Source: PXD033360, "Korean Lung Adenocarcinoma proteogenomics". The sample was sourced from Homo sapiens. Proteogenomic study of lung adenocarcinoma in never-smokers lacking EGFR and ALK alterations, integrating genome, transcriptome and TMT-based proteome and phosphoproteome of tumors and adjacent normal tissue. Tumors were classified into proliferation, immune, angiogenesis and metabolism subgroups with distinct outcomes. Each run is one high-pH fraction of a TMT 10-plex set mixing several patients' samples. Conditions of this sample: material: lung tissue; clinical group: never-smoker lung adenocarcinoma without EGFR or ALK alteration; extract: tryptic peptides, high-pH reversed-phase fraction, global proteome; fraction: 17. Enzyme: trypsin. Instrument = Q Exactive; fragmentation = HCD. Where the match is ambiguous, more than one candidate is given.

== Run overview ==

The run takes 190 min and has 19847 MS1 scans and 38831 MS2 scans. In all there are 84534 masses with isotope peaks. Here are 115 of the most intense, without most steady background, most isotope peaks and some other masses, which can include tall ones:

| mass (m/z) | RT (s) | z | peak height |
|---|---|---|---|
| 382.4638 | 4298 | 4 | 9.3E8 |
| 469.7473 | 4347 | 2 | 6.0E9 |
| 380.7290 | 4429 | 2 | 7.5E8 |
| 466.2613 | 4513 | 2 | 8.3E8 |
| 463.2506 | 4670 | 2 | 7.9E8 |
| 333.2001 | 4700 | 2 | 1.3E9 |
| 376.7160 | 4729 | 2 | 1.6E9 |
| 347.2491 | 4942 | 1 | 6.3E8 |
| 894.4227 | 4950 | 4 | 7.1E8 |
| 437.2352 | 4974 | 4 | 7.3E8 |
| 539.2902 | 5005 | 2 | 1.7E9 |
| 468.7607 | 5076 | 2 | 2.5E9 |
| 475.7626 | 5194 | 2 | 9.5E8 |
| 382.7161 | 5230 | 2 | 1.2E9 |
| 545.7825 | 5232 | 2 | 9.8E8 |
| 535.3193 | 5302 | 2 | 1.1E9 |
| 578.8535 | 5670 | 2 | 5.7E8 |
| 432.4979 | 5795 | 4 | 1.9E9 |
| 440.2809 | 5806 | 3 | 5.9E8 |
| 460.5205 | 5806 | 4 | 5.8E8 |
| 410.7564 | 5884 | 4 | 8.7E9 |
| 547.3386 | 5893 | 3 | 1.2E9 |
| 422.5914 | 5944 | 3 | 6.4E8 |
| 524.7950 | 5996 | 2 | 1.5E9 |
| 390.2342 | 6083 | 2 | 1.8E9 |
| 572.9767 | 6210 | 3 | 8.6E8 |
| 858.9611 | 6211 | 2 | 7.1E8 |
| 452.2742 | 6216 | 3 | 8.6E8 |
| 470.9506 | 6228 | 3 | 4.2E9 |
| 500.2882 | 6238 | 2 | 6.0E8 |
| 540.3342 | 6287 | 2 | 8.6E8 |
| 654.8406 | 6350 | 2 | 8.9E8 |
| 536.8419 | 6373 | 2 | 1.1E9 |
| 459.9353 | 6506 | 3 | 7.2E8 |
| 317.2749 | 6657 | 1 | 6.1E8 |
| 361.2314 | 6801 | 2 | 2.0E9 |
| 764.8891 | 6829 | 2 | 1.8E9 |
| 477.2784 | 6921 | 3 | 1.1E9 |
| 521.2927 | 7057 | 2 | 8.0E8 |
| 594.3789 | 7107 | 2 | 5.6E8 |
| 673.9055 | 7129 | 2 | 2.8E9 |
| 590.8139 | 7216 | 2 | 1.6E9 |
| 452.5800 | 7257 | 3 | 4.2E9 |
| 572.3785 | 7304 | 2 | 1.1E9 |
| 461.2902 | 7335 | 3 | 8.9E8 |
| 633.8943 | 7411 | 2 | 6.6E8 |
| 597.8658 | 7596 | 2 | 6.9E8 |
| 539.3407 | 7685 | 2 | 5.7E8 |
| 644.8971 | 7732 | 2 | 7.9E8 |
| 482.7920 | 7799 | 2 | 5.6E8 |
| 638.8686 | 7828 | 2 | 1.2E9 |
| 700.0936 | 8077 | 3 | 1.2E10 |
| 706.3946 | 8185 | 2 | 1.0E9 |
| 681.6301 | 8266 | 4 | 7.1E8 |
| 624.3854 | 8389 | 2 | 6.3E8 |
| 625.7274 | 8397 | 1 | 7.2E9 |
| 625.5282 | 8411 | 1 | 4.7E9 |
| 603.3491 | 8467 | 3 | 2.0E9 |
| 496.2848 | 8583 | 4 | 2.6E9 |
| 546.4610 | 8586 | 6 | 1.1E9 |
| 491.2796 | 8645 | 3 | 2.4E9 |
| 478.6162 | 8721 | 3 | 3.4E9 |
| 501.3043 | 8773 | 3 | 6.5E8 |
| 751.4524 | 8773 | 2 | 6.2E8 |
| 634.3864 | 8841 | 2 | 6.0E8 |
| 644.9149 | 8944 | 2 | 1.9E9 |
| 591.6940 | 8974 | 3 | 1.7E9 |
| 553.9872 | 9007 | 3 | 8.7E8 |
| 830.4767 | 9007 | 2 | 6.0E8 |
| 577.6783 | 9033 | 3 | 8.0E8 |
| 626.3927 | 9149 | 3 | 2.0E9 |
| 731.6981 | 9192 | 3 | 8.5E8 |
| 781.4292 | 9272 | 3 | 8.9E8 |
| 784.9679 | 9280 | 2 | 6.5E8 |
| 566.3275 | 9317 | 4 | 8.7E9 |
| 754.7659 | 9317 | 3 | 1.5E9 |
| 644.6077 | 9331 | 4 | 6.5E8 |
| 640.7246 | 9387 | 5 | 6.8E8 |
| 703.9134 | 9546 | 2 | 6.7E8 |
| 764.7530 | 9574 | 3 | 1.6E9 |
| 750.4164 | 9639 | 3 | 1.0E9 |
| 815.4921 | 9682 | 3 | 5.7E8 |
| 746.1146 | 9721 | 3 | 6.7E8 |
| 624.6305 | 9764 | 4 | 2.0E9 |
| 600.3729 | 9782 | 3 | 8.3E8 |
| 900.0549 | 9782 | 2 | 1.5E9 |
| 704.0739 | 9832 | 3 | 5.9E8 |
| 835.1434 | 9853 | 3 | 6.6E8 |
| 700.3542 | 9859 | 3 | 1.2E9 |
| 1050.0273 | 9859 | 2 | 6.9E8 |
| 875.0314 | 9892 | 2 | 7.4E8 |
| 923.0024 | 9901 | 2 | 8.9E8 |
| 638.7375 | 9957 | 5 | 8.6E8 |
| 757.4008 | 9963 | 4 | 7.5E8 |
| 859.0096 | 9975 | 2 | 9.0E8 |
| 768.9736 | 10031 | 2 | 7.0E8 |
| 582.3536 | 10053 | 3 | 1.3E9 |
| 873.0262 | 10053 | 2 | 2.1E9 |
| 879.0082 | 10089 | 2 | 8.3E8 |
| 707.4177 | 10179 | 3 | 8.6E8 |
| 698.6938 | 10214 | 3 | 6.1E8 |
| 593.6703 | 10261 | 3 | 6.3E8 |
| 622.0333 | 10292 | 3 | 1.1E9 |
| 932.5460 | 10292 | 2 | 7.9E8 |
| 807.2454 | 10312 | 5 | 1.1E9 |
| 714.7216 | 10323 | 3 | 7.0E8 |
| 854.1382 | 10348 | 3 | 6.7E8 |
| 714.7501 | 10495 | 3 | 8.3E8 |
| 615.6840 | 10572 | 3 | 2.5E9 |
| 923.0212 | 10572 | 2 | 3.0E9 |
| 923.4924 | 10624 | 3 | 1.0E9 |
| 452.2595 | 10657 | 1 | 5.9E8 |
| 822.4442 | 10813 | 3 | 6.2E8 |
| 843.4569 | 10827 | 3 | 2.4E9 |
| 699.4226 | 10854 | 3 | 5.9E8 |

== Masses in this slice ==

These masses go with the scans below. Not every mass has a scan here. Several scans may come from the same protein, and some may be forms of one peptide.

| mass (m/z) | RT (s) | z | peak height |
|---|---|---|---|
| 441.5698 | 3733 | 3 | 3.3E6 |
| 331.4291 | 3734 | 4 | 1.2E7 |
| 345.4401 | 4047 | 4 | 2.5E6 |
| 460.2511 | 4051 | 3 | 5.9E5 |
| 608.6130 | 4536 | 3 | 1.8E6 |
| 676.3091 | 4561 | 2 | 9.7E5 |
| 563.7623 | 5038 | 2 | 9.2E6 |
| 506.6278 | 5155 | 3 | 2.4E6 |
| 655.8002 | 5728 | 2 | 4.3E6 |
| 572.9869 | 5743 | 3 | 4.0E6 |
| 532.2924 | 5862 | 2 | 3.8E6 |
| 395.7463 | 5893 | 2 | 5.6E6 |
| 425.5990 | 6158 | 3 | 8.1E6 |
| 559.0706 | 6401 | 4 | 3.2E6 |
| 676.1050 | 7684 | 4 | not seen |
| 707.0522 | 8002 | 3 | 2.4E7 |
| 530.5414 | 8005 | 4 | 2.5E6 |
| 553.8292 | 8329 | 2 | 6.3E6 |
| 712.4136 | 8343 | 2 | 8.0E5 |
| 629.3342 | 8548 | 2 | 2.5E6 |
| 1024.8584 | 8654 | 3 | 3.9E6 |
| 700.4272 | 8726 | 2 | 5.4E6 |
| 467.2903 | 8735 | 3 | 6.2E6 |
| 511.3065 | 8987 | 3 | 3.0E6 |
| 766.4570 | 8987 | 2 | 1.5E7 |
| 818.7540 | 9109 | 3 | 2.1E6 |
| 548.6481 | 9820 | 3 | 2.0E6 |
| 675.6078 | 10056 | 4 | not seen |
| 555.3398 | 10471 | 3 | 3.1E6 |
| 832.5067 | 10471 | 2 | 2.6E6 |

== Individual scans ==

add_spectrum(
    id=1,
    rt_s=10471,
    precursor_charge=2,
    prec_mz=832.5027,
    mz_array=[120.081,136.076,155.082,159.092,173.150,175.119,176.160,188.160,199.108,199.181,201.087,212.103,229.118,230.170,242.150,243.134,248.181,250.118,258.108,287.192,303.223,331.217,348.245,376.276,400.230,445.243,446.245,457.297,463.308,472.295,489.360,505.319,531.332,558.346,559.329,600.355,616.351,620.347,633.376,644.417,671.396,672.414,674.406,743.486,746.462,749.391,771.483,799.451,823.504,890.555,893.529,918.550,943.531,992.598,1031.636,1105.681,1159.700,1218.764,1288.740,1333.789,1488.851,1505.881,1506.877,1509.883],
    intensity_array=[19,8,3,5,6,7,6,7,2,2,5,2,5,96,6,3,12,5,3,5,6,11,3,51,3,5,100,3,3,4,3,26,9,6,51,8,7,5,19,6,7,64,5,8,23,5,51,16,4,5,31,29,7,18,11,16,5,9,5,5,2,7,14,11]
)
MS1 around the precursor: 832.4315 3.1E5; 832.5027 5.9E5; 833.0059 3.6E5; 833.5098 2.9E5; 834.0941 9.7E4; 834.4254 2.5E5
Peak assignments: 376.276 y1 +K[+229.1629], 505.319 y2 +E, 633.376 y3 +Q, 746.462 y4 +L, 893.529 y5 +F, 992.598 y6 +V, 1105.681 y7 +L, 1218.764 y8 +I, 1333.789 y9 +D, 331.217 b1 +[+229.1629]-T, 446.245 b2 +D, 559.329 b3 +I, 672.414 b4 +L, 771.483 b5 +V, 918.550 b6 +F, 1031.636 b7 +L, 1159.700 b8 +Q, 1288.740 b9 +E, 616.351 y3-NH3, 303.223 a1, 531.332 a3, 644.417 a4, 743.486 a5, 890.555 a6, 823.504 prec-H2O^2, 229.118 DI internal, 242.150 LQ internal, 258.108 QE internal, 120.081 imm(F), 230.170 tag ion
Match: [+229.1629]-TDILVFLQEK[+229.1629]
ID confidence: 0.99
From: A-kinase anchor protein 13 (AKAP13, Q12802)

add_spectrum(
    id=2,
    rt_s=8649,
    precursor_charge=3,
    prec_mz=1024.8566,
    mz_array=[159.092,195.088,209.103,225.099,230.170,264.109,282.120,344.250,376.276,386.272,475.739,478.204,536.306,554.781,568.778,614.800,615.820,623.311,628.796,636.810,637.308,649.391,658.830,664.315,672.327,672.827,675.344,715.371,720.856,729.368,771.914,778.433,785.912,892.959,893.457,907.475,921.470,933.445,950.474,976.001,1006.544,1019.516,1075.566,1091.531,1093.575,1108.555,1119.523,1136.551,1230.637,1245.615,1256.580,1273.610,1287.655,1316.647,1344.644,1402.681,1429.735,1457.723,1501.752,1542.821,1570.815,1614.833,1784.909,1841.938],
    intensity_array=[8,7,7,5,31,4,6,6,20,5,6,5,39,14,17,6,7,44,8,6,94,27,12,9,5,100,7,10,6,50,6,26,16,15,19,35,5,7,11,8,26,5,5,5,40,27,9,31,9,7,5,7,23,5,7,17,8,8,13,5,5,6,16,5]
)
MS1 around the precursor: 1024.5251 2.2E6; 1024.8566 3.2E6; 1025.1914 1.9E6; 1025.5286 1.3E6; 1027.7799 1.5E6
Peak assignments: 376.276 y1 +K[+229.1629], 536.306 y2 +C[+57.0215], 649.391 y3 +L, 778.433 y4 +E, 907.475 y5 +E, 1006.544 y6 +V, 1093.575 y7 +S, 1230.637 y8 +H, 615.820 y8^2, 1287.655 y9 +G, 1402.681 y10 +D, 1501.752 y11 +V, 1614.833 y12 +I, 386.272 b1 +[+229.1629]-R, 675.344 b3 +C[+57.0215]E, 893.457 b5 +AF, 950.474 b6 +G, 475.739 b6^2, 1136.551 b7 +W, 568.778 b7^2, 1273.610 b8 +H, 637.308 b8^2, 1344.644 b9 +A, 672.827 b9^2, 1457.723 b10 +I, 729.368 b10^2, 1570.815 b11 +I, 785.912 b11^2, 1784.909 b13 +VD, 892.959 b13^2, 1841.938 b14 +G, 921.470 b14^2, 1075.566 y7-H2O, 933.445 b6-NH3, 1119.523 b7-NH3, 1256.580 b8-NH3, 628.796 b8-NH3^2, 664.315 b9-NH3^2, 720.856 b10-NH3^2, 1108.555 a7, 1245.615 a8, 1316.647 a9, 1429.735 a10, 1542.821 a11, 195.088 GH internal, 209.103 HA internal, 225.099 HS internal, 264.109 GHS-H2O internal, 282.120 GHS internal, 159.092 imm(W), 230.170 tag ion
Match: [+229.1629]-RC[+57.0215]EAFGWHAIIVDGHSVEELC[+57.0215]K[+229.1629] picked at isotope +1
ID confidence: 0.99
From: Transketolase (TKT, P29401)

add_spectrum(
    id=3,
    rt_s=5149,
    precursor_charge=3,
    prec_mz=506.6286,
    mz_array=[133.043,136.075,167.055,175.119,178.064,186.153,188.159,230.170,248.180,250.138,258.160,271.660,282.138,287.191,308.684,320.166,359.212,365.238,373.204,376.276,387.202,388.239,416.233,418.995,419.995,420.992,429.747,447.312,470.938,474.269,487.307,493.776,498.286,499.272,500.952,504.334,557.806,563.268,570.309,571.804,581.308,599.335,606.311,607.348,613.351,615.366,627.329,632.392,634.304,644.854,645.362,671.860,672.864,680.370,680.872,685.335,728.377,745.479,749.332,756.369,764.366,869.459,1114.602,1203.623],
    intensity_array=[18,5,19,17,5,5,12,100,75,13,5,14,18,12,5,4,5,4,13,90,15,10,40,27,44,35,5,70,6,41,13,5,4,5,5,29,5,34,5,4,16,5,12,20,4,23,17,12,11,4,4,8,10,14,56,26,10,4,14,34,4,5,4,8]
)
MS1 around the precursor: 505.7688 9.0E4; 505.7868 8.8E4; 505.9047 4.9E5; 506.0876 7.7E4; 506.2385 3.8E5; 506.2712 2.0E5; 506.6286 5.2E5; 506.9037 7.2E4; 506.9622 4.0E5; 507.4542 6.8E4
Peak assignments: 376.276 y1 +K[+229.1629], 504.334 y2 +Q, 632.392 y3 +Q, 745.479 y4 +L, 359.212 b1 +[+229.1629]-E, 258.160 b2^2 +R, 387.202 b4^2 +EE, 571.804 b7^2 +LQQ, 487.307 y2-NH3, 615.366 y3-NH3, 493.776 y6-NH3^2, 498.286 b2-NH3, 627.329 b3-NH3, 756.369 b4-NH3, 869.459 b5-NH3, 500.952 prec-NH3^3, 230.170 tag ion
Match: [+229.1629]-EREELQQK[+229.1629]
ID confidence: 0.99
From: A-kinase anchor protein 13 (AKAP13, Q12802)

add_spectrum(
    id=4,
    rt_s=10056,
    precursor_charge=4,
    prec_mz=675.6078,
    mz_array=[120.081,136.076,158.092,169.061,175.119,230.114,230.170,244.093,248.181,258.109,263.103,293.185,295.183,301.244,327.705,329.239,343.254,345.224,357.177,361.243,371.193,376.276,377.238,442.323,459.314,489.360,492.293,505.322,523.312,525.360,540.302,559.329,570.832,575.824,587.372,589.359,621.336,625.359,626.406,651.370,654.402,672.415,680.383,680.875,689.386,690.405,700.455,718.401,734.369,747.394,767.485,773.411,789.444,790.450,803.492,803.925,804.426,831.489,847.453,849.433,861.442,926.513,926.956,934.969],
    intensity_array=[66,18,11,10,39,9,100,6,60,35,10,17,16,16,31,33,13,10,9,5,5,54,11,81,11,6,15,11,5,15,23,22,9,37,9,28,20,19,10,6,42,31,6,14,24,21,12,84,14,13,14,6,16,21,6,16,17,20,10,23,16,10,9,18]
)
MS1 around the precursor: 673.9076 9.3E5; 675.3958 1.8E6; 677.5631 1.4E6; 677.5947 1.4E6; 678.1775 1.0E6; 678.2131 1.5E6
Peak assignments: 175.119 y1 +R, 345.224 y3 +LG, 492.293 y4 +F, 621.336 y5 +E, 575.824 y8^2 +GK[+229.1629]D, 625.359 y9^2 +V, 689.386 y10^2 +Q, 803.925 y12^2 +ND, 861.442 y13^2 +D, 934.969 y14^2 +F, 329.239 b1 +[+229.1629]-V, 442.323 b2 +I, 589.359 b3 +M[+15.9949], 718.401 b4 +E, 831.489 b5 +L, 158.092 y1-NH3, 680.383 y10-H2O^2, 680.875 y10-NH3^2, 525.360 b3-CH4SO, 654.402 b4-CH4SO, 767.485 b5-CH4SO, 301.244 a1, 690.405 a4, 803.492 a5, 244.093 DQ internal, 263.103 FD internal, 120.081 imm(F), 230.170 tag ion, 804.426 y12^2 isotope
Match: [+229.1629]-VIM[+15.9949]ELFDNDQVGK[+229.1629]DEFLGR
ID confidence: 0.99
From: Myoferlin (MYOF, Q9NZM1)

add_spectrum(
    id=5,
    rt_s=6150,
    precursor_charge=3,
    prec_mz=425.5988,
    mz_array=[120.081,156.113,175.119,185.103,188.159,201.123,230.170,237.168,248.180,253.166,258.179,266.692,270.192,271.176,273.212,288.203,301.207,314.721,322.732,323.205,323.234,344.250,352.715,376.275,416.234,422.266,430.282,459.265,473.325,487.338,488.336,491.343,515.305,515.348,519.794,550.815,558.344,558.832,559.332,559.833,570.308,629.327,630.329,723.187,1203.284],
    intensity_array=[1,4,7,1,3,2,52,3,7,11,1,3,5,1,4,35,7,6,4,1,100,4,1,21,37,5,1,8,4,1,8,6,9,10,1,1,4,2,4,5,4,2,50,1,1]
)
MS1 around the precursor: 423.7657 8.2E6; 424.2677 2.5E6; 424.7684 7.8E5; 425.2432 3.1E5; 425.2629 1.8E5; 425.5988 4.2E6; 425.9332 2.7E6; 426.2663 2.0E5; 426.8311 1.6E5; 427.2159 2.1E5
Peak assignments: 175.119 y1 +R, 288.203 y2 +I, 323.234 y3^2 +K[+229.1629], 430.282 y5^2 +VD, 301.207 b1 +[+229.1629]-A, 416.234 b2 +D, 515.305 b3 +V, 630.329 b4 +D, 270.192 y2-H2O, 271.176 y2-NH3, 314.721 y3-NH3^2, 273.212 a1, 230.170 tag ion
Match: [+229.1629]-ADVDK[+229.1629]IR
ID confidence: 0.98
From: Midasin (MDN1, Q9NU22)

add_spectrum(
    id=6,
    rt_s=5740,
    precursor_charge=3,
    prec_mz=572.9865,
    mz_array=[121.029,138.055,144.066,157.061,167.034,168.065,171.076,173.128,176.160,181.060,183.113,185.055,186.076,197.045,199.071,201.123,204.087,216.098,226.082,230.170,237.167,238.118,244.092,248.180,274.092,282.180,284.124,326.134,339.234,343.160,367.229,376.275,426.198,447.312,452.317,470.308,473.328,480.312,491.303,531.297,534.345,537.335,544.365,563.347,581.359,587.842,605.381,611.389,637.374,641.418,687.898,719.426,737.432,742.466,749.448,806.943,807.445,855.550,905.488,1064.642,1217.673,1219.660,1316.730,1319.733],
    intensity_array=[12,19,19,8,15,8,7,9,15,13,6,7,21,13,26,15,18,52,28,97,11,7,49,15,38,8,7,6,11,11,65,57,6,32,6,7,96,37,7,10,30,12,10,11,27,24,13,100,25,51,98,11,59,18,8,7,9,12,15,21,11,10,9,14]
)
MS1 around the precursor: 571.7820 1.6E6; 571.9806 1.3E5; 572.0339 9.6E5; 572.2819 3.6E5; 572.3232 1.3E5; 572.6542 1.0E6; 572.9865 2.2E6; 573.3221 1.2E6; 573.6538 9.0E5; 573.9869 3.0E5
Peak assignments: 376.275 y1 +K[+229.1629], 447.312 y2 +A, 534.345 y3 +S, 605.381 y4 +A, 719.426 y5 +N, 905.488 y7 +GE, 531.297 y8^2 +R, 587.842 y9^2 +L, 637.374 y10^2 +V, 687.898 y11^2 +T, 737.432 y12^2 +V, 244.092 b2 +NE, 343.160 b3 +V, 226.082 b2-H2O, 326.134 b3-NH3, 426.198 b4-H2O, 216.098 a2, 470.308 TVLR internal, 230.170 tag ion
Match: NEVTVLRGENASAK[+229.1629]
ID confidence: 0.99
From: CAP-Gly domain-containing linker protein 1 (CLIP1, P30622)

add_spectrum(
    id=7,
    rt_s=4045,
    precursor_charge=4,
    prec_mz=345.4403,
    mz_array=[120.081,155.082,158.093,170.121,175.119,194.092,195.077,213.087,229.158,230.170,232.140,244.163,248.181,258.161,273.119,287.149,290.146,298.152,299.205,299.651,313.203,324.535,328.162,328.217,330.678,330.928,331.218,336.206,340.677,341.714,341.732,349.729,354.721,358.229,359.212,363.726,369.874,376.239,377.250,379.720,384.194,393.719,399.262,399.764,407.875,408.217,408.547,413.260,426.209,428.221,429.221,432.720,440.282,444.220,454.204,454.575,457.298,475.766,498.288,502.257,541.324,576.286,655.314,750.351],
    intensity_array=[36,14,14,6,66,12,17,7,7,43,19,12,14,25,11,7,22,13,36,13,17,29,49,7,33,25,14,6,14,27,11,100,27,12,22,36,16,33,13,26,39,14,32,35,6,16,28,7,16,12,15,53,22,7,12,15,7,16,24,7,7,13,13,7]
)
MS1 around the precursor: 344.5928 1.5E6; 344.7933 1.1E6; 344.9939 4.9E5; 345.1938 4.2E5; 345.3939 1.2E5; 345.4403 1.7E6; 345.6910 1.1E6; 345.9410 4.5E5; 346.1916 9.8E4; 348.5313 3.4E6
Peak assignments: 175.119 y1 +R, 290.146 y2 +D, 340.677 y5^2 +SFR, 384.194 y6^2 +S, 432.720 y7^2 +P, 359.212 b1 +[+229.1629]-E, 258.161 b2^2 +R, 393.719 b5^2 +PSS, 158.093 y1-NH3, 273.119 y2-NH3, 429.221 y3-NH3, 576.286 y4-NH3, 750.351 y6-NH3, 502.257 y8-NH3^2, 498.288 b2-NH3, 331.218 a1, 120.081 imm(F), 230.170 tag ion
Match: [+229.1629]-ERPSSFRDR
ID confidence: 0.99
From: Arginine/serine-rich protein PNISR (PNISR, Q8TF01)

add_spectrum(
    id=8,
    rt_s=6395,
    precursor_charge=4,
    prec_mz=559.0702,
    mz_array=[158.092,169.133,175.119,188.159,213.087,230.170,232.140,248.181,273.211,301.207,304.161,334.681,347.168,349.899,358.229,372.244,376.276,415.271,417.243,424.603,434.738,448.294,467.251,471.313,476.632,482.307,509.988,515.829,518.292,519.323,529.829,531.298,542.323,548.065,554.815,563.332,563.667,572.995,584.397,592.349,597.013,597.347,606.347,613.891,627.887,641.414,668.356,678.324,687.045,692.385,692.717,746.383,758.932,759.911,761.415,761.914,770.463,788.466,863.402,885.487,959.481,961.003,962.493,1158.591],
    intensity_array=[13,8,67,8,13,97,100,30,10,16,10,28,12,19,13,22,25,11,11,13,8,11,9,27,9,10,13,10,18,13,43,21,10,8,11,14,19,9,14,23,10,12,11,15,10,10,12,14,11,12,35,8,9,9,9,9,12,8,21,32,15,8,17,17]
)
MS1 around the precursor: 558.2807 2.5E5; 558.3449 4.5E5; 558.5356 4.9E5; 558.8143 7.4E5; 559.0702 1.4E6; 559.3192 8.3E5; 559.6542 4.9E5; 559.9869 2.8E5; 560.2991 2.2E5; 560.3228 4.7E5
Peak assignments: 175.119 y1 +R, 304.161 y2 +E, 417.243 y3 +I, 518.292 y4 +T, 678.324 y5 +C[+57.0215], 863.402 y7 +GQ, 1158.591 y10 +PVV, 358.229 b1 +[+229.1629]-Q, 424.603 b7^3, 476.632 b9^3 +VG, 519.323 b10^3 +Q, 606.347 b12^3 +C[+57.0215]T, 687.045 b14^3 +IE, 158.092 y1-NH3, 529.829 b5-NH3^2, 627.887 b7-NH3^2, 554.815 prec-NH3^4, 230.170 tag ion
Match: [+229.1629]-QFGRK[+229.1629]PVVGQC[+57.0215]TIER
ID confidence: 0.99
From: Myoferlin (MYOF, Q9NZM1)

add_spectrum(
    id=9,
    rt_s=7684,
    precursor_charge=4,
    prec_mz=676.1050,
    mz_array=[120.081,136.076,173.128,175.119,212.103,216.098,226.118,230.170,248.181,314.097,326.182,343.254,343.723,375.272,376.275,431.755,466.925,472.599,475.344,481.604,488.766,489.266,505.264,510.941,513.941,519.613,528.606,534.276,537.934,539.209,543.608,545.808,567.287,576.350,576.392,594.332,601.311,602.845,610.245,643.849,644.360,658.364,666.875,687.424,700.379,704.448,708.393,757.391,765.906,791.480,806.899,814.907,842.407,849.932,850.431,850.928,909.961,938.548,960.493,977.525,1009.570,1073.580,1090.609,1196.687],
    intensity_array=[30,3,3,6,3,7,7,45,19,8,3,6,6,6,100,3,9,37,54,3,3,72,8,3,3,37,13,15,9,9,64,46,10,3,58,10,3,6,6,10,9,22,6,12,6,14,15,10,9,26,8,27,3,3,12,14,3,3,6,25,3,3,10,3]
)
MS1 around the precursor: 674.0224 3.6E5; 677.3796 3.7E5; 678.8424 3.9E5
Peak assignments: 376.275 y1 +K[+229.1629], 475.344 y2 +V, 576.392 y3 +T, 704.448 y4 +Q, 791.480 y5 +S, 938.548 y6 +F, 343.254 b1 +[+229.1629]-I, 431.755 b5^2, 977.525 b6 +D, 489.266 b6^2, 1090.609 b7 +I, 545.808 b7^2, 594.332 b8^2 +P, 658.364 b9^2 +Q, 687.424 y4-NH3, 343.723 y4-H2O^2, 960.493 b6-NH3, 1073.580 b7-NH3, 216.098 SQ internal, 226.118 PQ internal, 120.081 imm(F), 136.076 imm(Y), 230.170 tag ion
Match: [+229.1629]-IYRAEDIPQM[+15.9949]DDAFSQTVK[+229.1629]
ID confidence: 0.99
From: Myoferlin (MYOF, Q9NZM1)

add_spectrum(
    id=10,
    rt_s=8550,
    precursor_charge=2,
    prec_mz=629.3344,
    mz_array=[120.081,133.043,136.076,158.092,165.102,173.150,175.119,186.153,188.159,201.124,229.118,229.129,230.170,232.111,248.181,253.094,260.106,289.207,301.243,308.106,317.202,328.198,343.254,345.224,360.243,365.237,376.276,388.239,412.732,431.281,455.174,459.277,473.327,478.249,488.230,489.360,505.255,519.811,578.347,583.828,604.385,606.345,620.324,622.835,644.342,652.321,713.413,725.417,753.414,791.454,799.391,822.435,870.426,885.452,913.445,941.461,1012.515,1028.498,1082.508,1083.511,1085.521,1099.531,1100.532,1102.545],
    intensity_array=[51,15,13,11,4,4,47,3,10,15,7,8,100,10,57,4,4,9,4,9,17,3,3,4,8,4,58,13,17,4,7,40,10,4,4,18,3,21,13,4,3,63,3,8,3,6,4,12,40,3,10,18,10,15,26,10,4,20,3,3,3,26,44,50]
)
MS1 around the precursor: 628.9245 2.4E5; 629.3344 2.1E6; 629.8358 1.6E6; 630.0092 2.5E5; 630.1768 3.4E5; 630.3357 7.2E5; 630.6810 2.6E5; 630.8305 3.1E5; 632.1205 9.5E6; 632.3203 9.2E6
Peak assignments: 175.119 y1 +R, 345.224 y3 +VA, 505.255 y4 +C[+57.0215], 652.321 y5 +F, 799.391 y6 +F, 870.426 y7 +A, 941.461 y8 +A, 317.202 b1 +[+229.1629]-S, 388.239 b2 +A, 459.277 b3 +A, 606.345 b4 +F, 753.414 b5 +F, 913.445 b6 +C[+57.0215], 1012.515 b7 +V, 158.092 y1-NH3, 229.129 y2-NH3, 328.198 y3-NH3, 488.230 y4-NH3, 289.207 a1, 360.243 a2, 431.281 a3, 578.347 a4, 725.417 a5, 885.452 a6, 620.324 prec-H2O^2, 455.174 FFC[+57.0215] internal, 120.081 imm(F), 133.043 imm(C(cam)), 230.170 tag ion
Match: [+229.1629]-SAAFFC[+57.0215]VAR
ID confidence: 0.99
From: Gamma-glutamylcyclotransferase (GGCT, O75223)

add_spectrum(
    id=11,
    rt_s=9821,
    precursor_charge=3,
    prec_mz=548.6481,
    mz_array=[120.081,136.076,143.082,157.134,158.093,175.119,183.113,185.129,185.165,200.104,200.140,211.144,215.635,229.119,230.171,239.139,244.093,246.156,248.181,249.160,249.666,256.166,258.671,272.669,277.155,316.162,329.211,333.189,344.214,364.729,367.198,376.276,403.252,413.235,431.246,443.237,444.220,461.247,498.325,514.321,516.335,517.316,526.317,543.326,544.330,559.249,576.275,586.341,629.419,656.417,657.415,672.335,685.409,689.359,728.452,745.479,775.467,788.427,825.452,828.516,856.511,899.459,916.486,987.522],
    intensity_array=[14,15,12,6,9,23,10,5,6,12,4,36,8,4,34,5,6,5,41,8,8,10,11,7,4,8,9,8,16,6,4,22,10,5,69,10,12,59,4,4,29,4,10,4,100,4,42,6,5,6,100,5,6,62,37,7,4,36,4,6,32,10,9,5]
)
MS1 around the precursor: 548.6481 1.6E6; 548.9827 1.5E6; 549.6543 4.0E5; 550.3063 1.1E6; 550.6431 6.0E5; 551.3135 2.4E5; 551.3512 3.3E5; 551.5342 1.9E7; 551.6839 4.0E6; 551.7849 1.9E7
Peak assignments: 175.119 y1 +R, 246.156 y2 +A, 333.189 y3 +S, 461.247 y4 +Q, 576.275 y5 +D, 689.359 y6 +L, 788.427 y7 +V, 916.486 y8 +Q, 987.522 y9 +A, 344.214 b1 +[+229.1629]-N, 431.246 b2 +S, 544.330 b3 +I, 657.415 b4 +L, 728.452 b5 +A, 856.511 b6 +Q, 158.093 y1-NH3, 316.162 y3-NH3, 443.237 y4-H2O, 444.220 y4-NH3, 559.249 y5-NH3, 672.335 y6-NH3, 899.459 y8-NH3, 413.235 b2-H2O, 526.317 b3-H2O, 403.252 a2, 516.335 a3, 629.419 a4, 828.516 a6, 157.134 LA-CO internal, 185.129 LA internal, 200.104 AQ internal, 229.119 LD internal, 244.093 DQ internal, 230.171 tag ion
Match: [+229.1629]-NSILAQVLDQSAR
ID confidence: 0.99
From: Programmed cell death protein 5 (PDCD5, O14737)

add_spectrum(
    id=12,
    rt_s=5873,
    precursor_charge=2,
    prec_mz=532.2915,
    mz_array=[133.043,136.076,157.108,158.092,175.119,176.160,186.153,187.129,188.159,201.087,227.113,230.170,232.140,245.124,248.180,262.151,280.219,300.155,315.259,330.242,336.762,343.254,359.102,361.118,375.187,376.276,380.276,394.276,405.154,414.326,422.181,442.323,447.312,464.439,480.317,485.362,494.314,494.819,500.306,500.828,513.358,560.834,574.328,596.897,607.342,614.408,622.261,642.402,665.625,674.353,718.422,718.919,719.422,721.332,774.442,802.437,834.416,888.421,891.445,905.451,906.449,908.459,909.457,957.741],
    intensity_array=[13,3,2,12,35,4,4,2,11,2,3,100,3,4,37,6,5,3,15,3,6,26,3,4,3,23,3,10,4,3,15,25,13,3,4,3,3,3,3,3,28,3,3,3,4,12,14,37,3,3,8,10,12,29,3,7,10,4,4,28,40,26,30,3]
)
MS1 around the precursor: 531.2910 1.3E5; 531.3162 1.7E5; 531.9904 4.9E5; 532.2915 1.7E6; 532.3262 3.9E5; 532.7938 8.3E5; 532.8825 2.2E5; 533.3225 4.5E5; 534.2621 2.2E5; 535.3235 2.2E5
Peak assignments: 175.119 y1 +R, 262.151 y2 +S, 422.181 y3 +C[+57.0215], 622.261 y5 +AE, 721.332 y6 +V, 343.254 b1 +[+229.1629]-L, 442.323 b2 +V, 513.358 b3 +A, 642.402 b4 +E, 802.437 b5 +C[+57.0215], 157.108 y1-H2O, 158.092 y1-NH3, 245.124 y2-NH3, 405.154 y3-NH3, 315.259 a1, 414.326 a2, 485.362 a3, 614.408 a4, 774.442 a5, 300.155 VAE internal, 361.118 AEC[+57.0215] internal, 133.043 imm(C(cam)), 230.170 tag ion
Match: [+229.1629]-LVAEC[+57.0215]SR
ID confidence: 0.99
From: Queuine tRNA-ribosyltransferase catalytic subunit 1 (QTRT1, Q9BXR0)

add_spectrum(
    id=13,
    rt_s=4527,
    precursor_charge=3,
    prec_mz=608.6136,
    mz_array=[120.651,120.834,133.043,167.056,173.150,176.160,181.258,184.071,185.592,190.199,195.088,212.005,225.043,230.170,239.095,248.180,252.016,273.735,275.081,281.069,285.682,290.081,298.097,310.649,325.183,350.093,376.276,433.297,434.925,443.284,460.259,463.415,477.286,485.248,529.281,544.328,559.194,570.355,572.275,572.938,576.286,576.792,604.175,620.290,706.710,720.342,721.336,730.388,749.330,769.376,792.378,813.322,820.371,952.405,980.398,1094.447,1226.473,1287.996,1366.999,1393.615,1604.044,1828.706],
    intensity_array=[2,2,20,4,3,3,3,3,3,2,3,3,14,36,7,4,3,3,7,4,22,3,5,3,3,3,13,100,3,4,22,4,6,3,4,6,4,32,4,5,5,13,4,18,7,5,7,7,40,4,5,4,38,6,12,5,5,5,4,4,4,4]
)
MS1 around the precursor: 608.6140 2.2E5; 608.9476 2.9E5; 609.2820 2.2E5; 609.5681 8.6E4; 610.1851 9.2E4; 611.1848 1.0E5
Peak assignments: 376.276 y1 +K[+229.1629], 433.297 y2 +G, 570.355 y3 +H, 285.682 y3^2, 730.388 y4 +C[+57.0215], 460.259 b2 +[+229.1629]-TE, 620.290 b3 +C[+57.0215], 749.330 b4 +E, 820.371 b5 +A, 980.398 b6 +C[+57.0215], 1094.447 b7 +N, 721.336 a4, 792.378 a5, 952.405 a6, 195.088 HG internal, 275.081 C[+57.0215]N internal, 290.081 EC[+57.0215] internal, 298.097 C[+57.0215]H internal, 133.043 imm(C(cam)), 230.170 tag ion
Match: [+229.1629]-TEC[+57.0215]EAC[+57.0215]NC[+57.0215]HGK[+229.1629]
ID confidence: 0.99
From: Laminin subunit alpha-2 (LAMA2, P24043)

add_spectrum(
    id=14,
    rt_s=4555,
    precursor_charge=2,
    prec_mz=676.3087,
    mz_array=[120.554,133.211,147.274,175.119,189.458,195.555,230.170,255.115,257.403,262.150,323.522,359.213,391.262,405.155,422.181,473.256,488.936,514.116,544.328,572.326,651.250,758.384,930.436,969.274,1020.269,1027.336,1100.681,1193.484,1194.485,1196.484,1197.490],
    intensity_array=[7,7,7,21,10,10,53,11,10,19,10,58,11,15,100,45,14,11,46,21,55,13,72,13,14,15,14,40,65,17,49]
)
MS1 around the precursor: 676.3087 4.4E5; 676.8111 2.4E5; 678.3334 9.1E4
Peak assignments: 175.119 y1 +R, 262.150 y2 +S, 422.181 y3 +C[+57.0215], 651.250 y6 +GGD, 359.213 b1 +[+229.1629]-E, 473.256 b2 +N, 572.326 b3 +V, 758.384 b5 +EG, 930.436 b7 +GD, 405.155 y3-NH3, 544.328 a3, 230.170 tag ion
Match: [+229.1629]-ENVEGGDC[+57.0215]SR
ID confidence: 0.99
From: Laminin subunit alpha-2 (LAMA2, P24043)

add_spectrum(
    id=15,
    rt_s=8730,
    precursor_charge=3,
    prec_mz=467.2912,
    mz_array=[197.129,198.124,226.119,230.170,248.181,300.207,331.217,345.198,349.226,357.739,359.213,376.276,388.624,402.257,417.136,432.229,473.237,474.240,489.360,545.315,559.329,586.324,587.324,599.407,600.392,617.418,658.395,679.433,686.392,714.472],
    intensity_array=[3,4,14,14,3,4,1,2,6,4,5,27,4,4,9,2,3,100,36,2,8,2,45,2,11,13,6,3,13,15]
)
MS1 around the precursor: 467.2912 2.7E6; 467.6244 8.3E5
Peak assignments: 376.276 y1 +K[+229.1629], 489.360 y2 +L, 617.418 y3 +Q, 714.472 y4 +P, 357.739 y4^2, 359.213 b1 +[+229.1629]-E, 474.240 b2 +D, 587.324 b3 +I, 686.392 b4 +V, 599.407 y3-H2O, 600.392 y3-NH3, 349.226 y4-NH3^2, 331.217 a1, 559.329 a3, 658.395 a4, 197.129 VP internal, 198.124 PQ-CO internal, 226.119 PQ internal, 230.170 tag ion
Match: [+229.1629]-EDIVPQLK[+229.1629]
ID confidence: 0.99
From: Myoferlin (MYOF, Q9NZM1)

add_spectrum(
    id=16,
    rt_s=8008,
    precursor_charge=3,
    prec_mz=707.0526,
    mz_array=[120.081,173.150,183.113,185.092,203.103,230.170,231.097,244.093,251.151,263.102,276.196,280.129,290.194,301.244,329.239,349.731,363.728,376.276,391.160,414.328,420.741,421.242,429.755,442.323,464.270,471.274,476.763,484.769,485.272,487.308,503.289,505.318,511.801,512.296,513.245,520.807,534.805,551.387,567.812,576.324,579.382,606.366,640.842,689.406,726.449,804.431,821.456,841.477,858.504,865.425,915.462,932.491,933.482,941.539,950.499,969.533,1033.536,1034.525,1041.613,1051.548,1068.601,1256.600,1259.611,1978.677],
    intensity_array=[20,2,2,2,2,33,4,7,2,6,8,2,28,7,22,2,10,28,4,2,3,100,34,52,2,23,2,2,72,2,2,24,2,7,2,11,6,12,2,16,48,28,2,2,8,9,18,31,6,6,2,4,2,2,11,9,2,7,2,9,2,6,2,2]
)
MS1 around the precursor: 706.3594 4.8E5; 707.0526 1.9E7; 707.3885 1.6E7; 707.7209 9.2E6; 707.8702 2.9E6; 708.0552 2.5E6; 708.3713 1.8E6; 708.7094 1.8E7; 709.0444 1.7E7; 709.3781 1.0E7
Peak assignments: 376.276 y1 +K[+229.1629], 505.318 y2 +E, 606.366 y3 +T, 821.456 y5 +NT, 950.499 y6 +E, 1051.548 y7 +T, 329.239 b1 +[+229.1629]-V, 442.323 b2 +L, 579.382 b3 +H, 290.194 b3^2, 726.449 b4 +F, 363.728 b4^2, 841.477 b5 +D, 421.242 b5^2, 969.533 b6 +Q, 485.272 b6^2, 1068.601 b7 +V, 534.805 b7^2, 487.308 y2-H2O, 689.406 y4-H2O, 804.431 y5-NH3, 932.491 y6-H2O, 1033.536 y7-H2O, 1034.525 y7-NH3, 476.763 b6-NH3^2, 576.324 b8-H2O^2, 640.842 b9-H2O^2, 301.244 a1, 414.328 a2, 551.387 a3, 941.539 a6, 185.092 TT-H2O internal, 203.103 TT internal, 231.097 TE internal, 244.093 DQ internal, 251.151 LH internal, 263.102 FD internal, 391.160 FDQ internal, 513.245 LHFD internal, 120.081 imm(F), 230.170 tag ion
Match: [+229.1629]-VLHFDQVTENTTEK[+229.1629]
ID confidence: 0.99
From: Serpin B4 (SERPINB4, P48594)

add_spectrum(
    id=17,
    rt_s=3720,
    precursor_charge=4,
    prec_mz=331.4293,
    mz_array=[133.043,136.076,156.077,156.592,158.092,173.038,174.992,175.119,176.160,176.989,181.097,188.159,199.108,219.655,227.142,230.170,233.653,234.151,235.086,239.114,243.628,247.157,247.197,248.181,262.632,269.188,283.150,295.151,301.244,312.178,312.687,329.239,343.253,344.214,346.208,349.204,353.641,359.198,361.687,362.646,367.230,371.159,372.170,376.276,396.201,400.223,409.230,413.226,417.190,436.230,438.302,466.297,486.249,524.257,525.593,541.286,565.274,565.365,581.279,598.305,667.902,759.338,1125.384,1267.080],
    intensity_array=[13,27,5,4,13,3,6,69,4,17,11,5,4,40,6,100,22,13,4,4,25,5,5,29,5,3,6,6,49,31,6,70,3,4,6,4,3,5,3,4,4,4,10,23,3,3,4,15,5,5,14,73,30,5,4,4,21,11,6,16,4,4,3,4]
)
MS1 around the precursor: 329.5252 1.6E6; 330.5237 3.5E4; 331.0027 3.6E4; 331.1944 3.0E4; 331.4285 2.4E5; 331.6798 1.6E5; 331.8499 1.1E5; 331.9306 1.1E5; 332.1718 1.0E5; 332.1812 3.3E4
Peak assignments: 175.119 y1 +R, 312.178 y2 +H, 156.592 y2^2, 413.226 y3 +T, 541.286 y4 +Q, 181.097 y4^3, 598.305 y5 +G, 329.239 b1 +[+229.1629]-V, 466.297 b2 +H, 233.653 b2^2, 565.365 b3 +V, 158.092 y1-NH3, 295.151 y2-NH3, 396.201 y3-NH3, 524.257 y4-NH3, 262.632 y4-NH3^2, 581.279 y5-NH3, 371.159 y6-NH3^2, 301.244 a1, 438.302 a2, 239.114 TH internal, 133.043 imm(C(cam)), 230.170 tag ion
Match: [+229.1629]-VHVC[+57.0215]GQTHR
ID confidence: 0.99
From: Myoferlin (MYOF, Q9NZM1)

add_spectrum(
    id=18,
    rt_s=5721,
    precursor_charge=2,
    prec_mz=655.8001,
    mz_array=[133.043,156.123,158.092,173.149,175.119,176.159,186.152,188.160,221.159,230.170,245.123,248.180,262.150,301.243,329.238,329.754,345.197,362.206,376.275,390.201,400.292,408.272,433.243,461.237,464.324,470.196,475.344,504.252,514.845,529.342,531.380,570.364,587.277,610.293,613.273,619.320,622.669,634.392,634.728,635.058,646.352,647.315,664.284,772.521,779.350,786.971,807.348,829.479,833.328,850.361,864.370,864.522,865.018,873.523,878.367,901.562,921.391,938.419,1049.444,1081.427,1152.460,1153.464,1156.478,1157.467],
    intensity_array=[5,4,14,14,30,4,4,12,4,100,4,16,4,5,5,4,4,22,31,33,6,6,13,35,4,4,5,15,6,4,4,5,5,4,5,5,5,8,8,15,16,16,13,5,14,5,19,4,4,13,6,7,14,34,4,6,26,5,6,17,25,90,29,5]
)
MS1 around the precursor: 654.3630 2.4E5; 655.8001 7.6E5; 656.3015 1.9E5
Peak assignments: 175.119 y1 +R, 262.150 y2 +S, 504.252 y5 +GGQ, 664.284 y6 +C[+57.0215], 850.361 y7 +W, 390.201 b1 +[+229.1629]-C[+57.0215], 461.237 b2 +A, 647.315 b3 +W, 807.348 b4 +C[+57.0215], 864.370 b5 +G, 921.391 b6 +G, 1049.444 b7 +Q, 158.092 y1-NH3, 245.123 y2-NH3, 833.328 y7-NH3, 362.206 a1, 433.243 a2, 619.320 a3, 779.350 a4, 133.043 imm(C(cam)), 230.170 tag ion
Match: [+229.1629]-C[+57.0215]AWC[+57.0215]GGQSR
ID confidence: 0.99
From: Plexin-B2 (PLXNB2, O15031)

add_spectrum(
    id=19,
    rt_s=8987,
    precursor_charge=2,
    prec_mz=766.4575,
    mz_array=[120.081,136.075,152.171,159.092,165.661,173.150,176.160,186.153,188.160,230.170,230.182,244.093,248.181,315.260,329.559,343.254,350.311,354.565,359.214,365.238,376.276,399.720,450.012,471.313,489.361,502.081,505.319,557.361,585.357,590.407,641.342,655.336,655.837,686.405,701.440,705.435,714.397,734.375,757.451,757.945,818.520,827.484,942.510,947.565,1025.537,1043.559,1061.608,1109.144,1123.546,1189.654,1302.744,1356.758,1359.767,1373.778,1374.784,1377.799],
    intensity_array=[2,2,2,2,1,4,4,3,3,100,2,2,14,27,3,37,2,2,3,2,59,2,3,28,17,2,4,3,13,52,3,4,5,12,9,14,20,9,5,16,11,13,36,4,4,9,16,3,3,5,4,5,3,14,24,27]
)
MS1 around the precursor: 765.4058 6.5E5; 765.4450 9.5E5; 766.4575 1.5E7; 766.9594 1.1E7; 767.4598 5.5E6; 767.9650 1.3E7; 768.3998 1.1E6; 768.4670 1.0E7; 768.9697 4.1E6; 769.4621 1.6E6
Peak assignments: 376.276 y1 +K[+229.1629], 489.361 y2 +L, 590.407 y3 +T, 705.435 y4 +D, 818.520 y5 +L, 947.565 y6 +E, 1061.608 y7 +N, 1189.654 y8 +Q, 343.254 b1 +[+229.1629]-L, 471.313 b2 +Q, 585.357 b3 +N, 714.397 b4 +E, 827.484 b5 +L, 942.510 b6 +D, 1043.559 b7 +T, 315.260 a1, 557.361 a3, 686.405 a4, 757.451 prec-H2O^2, 757.945 prec-NH3^2, 244.093 NE internal, 230.170 tag ion
Match: [+229.1629]-LQNELDTLK[+229.1629]
ID confidence: 0.99
From: CAP-Gly domain-containing linker protein 1 (CLIP1, P30622)

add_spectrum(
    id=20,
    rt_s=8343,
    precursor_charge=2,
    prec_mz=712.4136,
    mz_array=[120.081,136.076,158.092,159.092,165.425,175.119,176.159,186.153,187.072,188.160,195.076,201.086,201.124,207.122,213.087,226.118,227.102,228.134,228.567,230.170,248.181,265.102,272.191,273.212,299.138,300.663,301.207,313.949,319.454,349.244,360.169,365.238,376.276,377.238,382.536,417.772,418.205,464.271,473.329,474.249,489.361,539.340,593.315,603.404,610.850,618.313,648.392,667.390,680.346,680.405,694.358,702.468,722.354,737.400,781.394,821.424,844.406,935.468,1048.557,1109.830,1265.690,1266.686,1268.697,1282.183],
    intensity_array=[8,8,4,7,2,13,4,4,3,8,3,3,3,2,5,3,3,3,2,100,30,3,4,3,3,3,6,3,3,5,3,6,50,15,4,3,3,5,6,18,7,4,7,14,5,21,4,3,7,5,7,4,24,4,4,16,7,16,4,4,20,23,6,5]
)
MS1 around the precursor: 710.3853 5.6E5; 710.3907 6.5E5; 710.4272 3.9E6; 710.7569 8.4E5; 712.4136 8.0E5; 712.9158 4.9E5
Peak assignments: 376.276 y1 +K[+229.1629], 489.361 y2 +I, 603.404 y3 +N, 702.468 y4 +V, 377.238 b1 +[+229.1629]-F, 464.271 b2 +S, 593.315 b3 +E, 722.354 b4 +E, 821.424 b5 +V, 935.468 b6 +N, 1048.557 b7 +I, 349.244 a1, 694.358 a4, 120.081 imm(F), 230.170 tag ion
Match: [+229.1629]-FSEEVNIK[+229.1629]
ID confidence: 0.99
From: Flotillin-2 (FLOT2, Q14254)

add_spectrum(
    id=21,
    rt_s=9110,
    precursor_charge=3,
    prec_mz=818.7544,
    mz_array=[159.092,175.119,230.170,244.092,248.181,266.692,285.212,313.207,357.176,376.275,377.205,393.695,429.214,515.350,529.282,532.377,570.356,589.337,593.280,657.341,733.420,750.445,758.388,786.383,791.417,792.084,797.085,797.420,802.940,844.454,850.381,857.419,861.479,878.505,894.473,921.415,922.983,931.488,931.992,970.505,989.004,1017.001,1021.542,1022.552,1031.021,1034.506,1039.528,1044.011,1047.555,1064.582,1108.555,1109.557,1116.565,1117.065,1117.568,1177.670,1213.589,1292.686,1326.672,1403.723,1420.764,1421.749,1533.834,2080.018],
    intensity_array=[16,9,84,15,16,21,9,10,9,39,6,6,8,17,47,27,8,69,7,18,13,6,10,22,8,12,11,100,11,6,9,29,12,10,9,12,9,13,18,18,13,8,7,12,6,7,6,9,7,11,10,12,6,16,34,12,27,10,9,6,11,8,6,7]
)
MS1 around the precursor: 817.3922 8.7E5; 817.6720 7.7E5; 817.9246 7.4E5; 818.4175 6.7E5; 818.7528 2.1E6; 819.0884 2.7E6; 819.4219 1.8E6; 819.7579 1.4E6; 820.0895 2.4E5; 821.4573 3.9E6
Peak assignments: 376.275 y1 +K[+229.1629], 532.377 y2 +R, 266.692 y2^2, 750.445 y3 +W[+31.9898], 878.505 y4 +Q, 1064.582 y5 +W, 1177.670 y6 +L, 589.337 y6^2, 1292.686 y7 +D, 1420.764 y8 +Q, 1533.834 y9 +I, 802.940 y10^2 +A, 931.488 y12^2 +QE, 989.004 y13^2 +D, 1039.528 y14^2 +T, 377.205 b1 +[+229.1629]-M[+15.9949], 593.280 b3 +TD, 850.381 b5 +QE, 921.415 b6 +A, 1034.506 b7 +I, 515.350 y2-NH3, 733.420 y3-NH3, 861.479 y4-NH3, 1047.555 y5-NH3, 1403.723 y8-NH3, 922.983 y12-NH3^2, 1031.021 y14-NH3^2, 529.282 b3-CH4SO, 657.341 b4-CH4SO, 786.383 b5-CH4SO, 857.419 b6-CH4SO, 970.505 b7-CH4SO, 1213.589 b9-CH4SO, 1326.672 b10-CH4SO, 797.420 prec-CH4SO^3, 357.176 IQD internal, 159.092 imm(W), 230.170 tag ion, 931.992 y12^2 isotope
Match: [+229.1629]-M[+15.9949]TDQEAIQDLWQW[+31.9898]RK[+229.1629]
ID confidence: 0.90
From: Nucleophosmin (NPM1, P06748)

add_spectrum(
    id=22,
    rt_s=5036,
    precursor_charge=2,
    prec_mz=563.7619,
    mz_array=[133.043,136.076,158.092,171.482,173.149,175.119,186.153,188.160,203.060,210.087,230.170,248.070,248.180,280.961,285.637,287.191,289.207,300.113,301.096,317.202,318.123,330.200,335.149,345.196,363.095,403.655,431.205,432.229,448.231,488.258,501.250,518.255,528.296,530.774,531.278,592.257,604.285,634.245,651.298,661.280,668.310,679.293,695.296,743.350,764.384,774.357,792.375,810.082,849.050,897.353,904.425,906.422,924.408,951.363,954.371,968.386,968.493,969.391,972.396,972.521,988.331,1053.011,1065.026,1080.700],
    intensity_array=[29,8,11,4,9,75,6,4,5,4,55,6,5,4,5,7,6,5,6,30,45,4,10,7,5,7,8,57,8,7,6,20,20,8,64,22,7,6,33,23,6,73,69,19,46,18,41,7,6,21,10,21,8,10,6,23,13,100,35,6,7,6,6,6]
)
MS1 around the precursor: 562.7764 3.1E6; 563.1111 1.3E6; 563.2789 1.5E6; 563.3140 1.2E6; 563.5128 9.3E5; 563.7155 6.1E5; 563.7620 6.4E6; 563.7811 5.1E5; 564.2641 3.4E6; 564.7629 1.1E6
Peak assignments: 175.119 y1 +R, 335.149 y2 +C[+57.0215], 448.231 y3 +L, 695.296 y5 +C[+57.0215]S, 317.202 b1 +[+229.1629]-S, 432.229 b2 +D, 592.257 b3 +C[+57.0215], 679.293 b4 +S, 792.375 b5 +L, 158.092 y1-NH3, 318.123 y2-NH3, 431.205 y3-NH3, 661.280 b4-H2O, 289.207 a1, 651.298 a4, 764.384 a5, 248.070 C[+57.0215]S internal, 363.095 DC[+57.0215]S internal, 133.043 imm(C(cam)), 230.170 tag ion
Match: [+229.1629]-SDC[+57.0215]SLC[+57.0215]R
ID confidence: 0.99
From: Plexin-B2 (PLXNB2, O15031)

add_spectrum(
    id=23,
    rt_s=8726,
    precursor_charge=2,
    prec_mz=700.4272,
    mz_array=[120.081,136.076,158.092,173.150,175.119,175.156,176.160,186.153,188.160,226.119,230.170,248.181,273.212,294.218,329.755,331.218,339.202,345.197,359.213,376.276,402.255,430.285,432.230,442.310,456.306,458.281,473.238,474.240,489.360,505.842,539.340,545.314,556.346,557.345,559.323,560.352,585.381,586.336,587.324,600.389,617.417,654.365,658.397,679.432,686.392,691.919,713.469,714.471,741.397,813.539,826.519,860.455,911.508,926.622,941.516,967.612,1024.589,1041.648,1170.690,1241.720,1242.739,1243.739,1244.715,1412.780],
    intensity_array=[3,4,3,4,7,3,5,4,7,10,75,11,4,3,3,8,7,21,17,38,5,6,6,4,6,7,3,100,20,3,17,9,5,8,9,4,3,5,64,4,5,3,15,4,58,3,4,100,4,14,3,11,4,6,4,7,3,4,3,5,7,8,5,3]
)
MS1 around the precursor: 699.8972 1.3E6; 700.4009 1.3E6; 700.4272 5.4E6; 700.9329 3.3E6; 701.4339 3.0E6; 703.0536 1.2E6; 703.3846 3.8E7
The same neutral mass as scan 15, at another charge and at about the same time. The peaks in common include that scan's b1, b2, b3, b4, y1, y2, y3 and y4.
Peak assignments: 376.276 y1 +K[+229.1629], 489.360 y2 +L, 617.417 y3 +Q, 714.471 y4 +P, 813.539 y5 +V, 926.622 y6 +I, 1041.648 y7 +D, 359.213 b1 +[+229.1629]-E, 474.240 b2 +D, 587.324 b3 +I, 686.392 b4 +V, 911.508 b6 +PQ, 1024.589 b7 +L, 600.389 y3-NH3, 331.218 a1, 559.323 a3, 658.397 a4, 691.919 prec-NH3^2, 226.119 PQ internal, 339.202 PQL internal, 230.170 tag ion
Match: [+229.1629]-EDIVPQLK[+229.1629]
ID confidence: 0.90
From: Myoferlin (MYOF, Q9NZM1)

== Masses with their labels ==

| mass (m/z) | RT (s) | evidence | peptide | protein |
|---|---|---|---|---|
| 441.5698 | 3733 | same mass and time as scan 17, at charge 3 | [+229.1629]-VHVC[+57.0215]GQTHR | MYOF |
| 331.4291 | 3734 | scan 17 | [+229.1629]-VHVC[+57.0215]GQTHR | MYOF |
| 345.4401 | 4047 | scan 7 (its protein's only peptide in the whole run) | [+229.1629]-ERPSSFRDR | PNISR (rests on one peptide) |
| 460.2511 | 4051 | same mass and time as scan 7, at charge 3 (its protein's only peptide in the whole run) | [+229.1629]-ERPSSFRDR | PNISR (rests on one peptide) |
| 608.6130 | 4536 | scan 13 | [+229.1629]-TEC[+57.0215]EAC[+57.0215]NC[+57.0215]HGK[+229.1629] | LAMA2 |
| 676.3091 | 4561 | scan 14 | [+229.1629]-ENVEGGDC[+57.0215]SR | LAMA2 |
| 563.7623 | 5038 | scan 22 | [+229.1629]-SDC[+57.0215]SLC[+57.0215]R | PLXNB2 |
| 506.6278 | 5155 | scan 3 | [+229.1629]-EREELQQK[+229.1629] | AKAP13 |
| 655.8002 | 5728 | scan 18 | [+229.1629]-C[+57.0215]AWC[+57.0215]GGQSR | PLXNB2 |
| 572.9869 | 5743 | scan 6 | NEVTVLRGENASAK[+229.1629] | CLIP1 |
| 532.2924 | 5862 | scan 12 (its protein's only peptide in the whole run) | [+229.1629]-LVAEC[+57.0215]SR | QTRT1 (rests on one peptide) |
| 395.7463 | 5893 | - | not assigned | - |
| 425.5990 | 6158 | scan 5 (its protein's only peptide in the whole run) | [+229.1629]-ADVDK[+229.1629]IR | MDN1 (rests on one peptide) |
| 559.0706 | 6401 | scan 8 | [+229.1629]-QFGRK[+229.1629]PVVGQC[+57.0215]TIER | MYOF |
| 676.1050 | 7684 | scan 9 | [+229.1629]-IYRAEDIPQM[+15.9949]DDAFSQTVK[+229.1629] | MYOF |
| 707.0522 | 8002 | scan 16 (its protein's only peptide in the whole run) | [+229.1629]-VLHFDQVTENTTEK[+229.1629] | SERPINB4 (rests on one peptide) |
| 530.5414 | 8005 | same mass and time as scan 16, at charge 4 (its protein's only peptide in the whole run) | [+229.1629]-VLHFDQVTENTTEK[+229.1629] | SERPINB4 (rests on one peptide) |
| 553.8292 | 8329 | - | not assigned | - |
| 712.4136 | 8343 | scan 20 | [+229.1629]-FSEEVNIK[+229.1629] | FLOT2 |
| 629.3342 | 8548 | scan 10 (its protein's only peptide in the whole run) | [+229.1629]-SAAFFC[+57.0215]VAR | GGCT (rests on one peptide) |
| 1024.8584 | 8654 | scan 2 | [+229.1629]-RC[+57.0215]EAFGWHAIIVDGHSVEELC[+57.0215]K[+229.1629] picked at isotope +1 | TKT |
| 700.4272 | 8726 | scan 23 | [+229.1629]-EDIVPQLK[+229.1629] | MYOF |
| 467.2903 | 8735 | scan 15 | [+229.1629]-EDIVPQLK[+229.1629] | MYOF |
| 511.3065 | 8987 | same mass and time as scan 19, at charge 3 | [+229.1629]-LQNELDTLK[+229.1629] | CLIP1 |
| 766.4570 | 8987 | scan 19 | [+229.1629]-LQNELDTLK[+229.1629] | CLIP1 |
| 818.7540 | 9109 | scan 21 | [+229.1629]-M[+15.9949]TDQEAIQDLWQW[+31.9898]RK[+229.1629] | NPM1 |
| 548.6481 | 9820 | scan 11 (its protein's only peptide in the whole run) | [+229.1629]-NSILAQVLDQSAR | PDCD5 (rests on one peptide) |
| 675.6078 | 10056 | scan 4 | [+229.1629]-VIM[+15.9949]ELFDNDQVGK[+229.1629]DEFLGR | MYOF |
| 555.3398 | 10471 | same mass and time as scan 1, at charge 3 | [+229.1629]-TDILVFLQEK[+229.1629] | AKAP13 |
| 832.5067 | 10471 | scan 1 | [+229.1629]-TDILVFLQEK[+229.1629] | AKAP13 |

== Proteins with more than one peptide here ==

- Scans 1 and 3: 2 peptides of A-kinase anchor protein 13 (AKAP13, Q12802). These scans cover residues 2256-2265 and 2636-2643 of its 2813 residues.
- Scans 4, 8, 9, 15, 17 and 23: 5 peptides of Myoferlin (MYOF, Q9NZM1). These scans cover residues 222-230, 364-382, 1211-1229, 1382-1396 and 1409-1416 of its 2061 residues.
- Scans 6 and 19: 2 peptides of CAP-Gly domain-containing linker protein 1 (CLIP1, P30622). These scans cover residues 1119-1127 and 1254-1267 of its 1438 residues.
- Scans 13 and 14: 2 peptides of Laminin subunit alpha-2 (LAMA2, P24043). These scans cover residues 339-349 and 490-499 of its 3122 residues.
- Scans 18 and 22: 2 peptides of Plexin-B2 (PLXNB2, O15031). These scans cover residues 765-771 and 779-787 of its 1838 residues.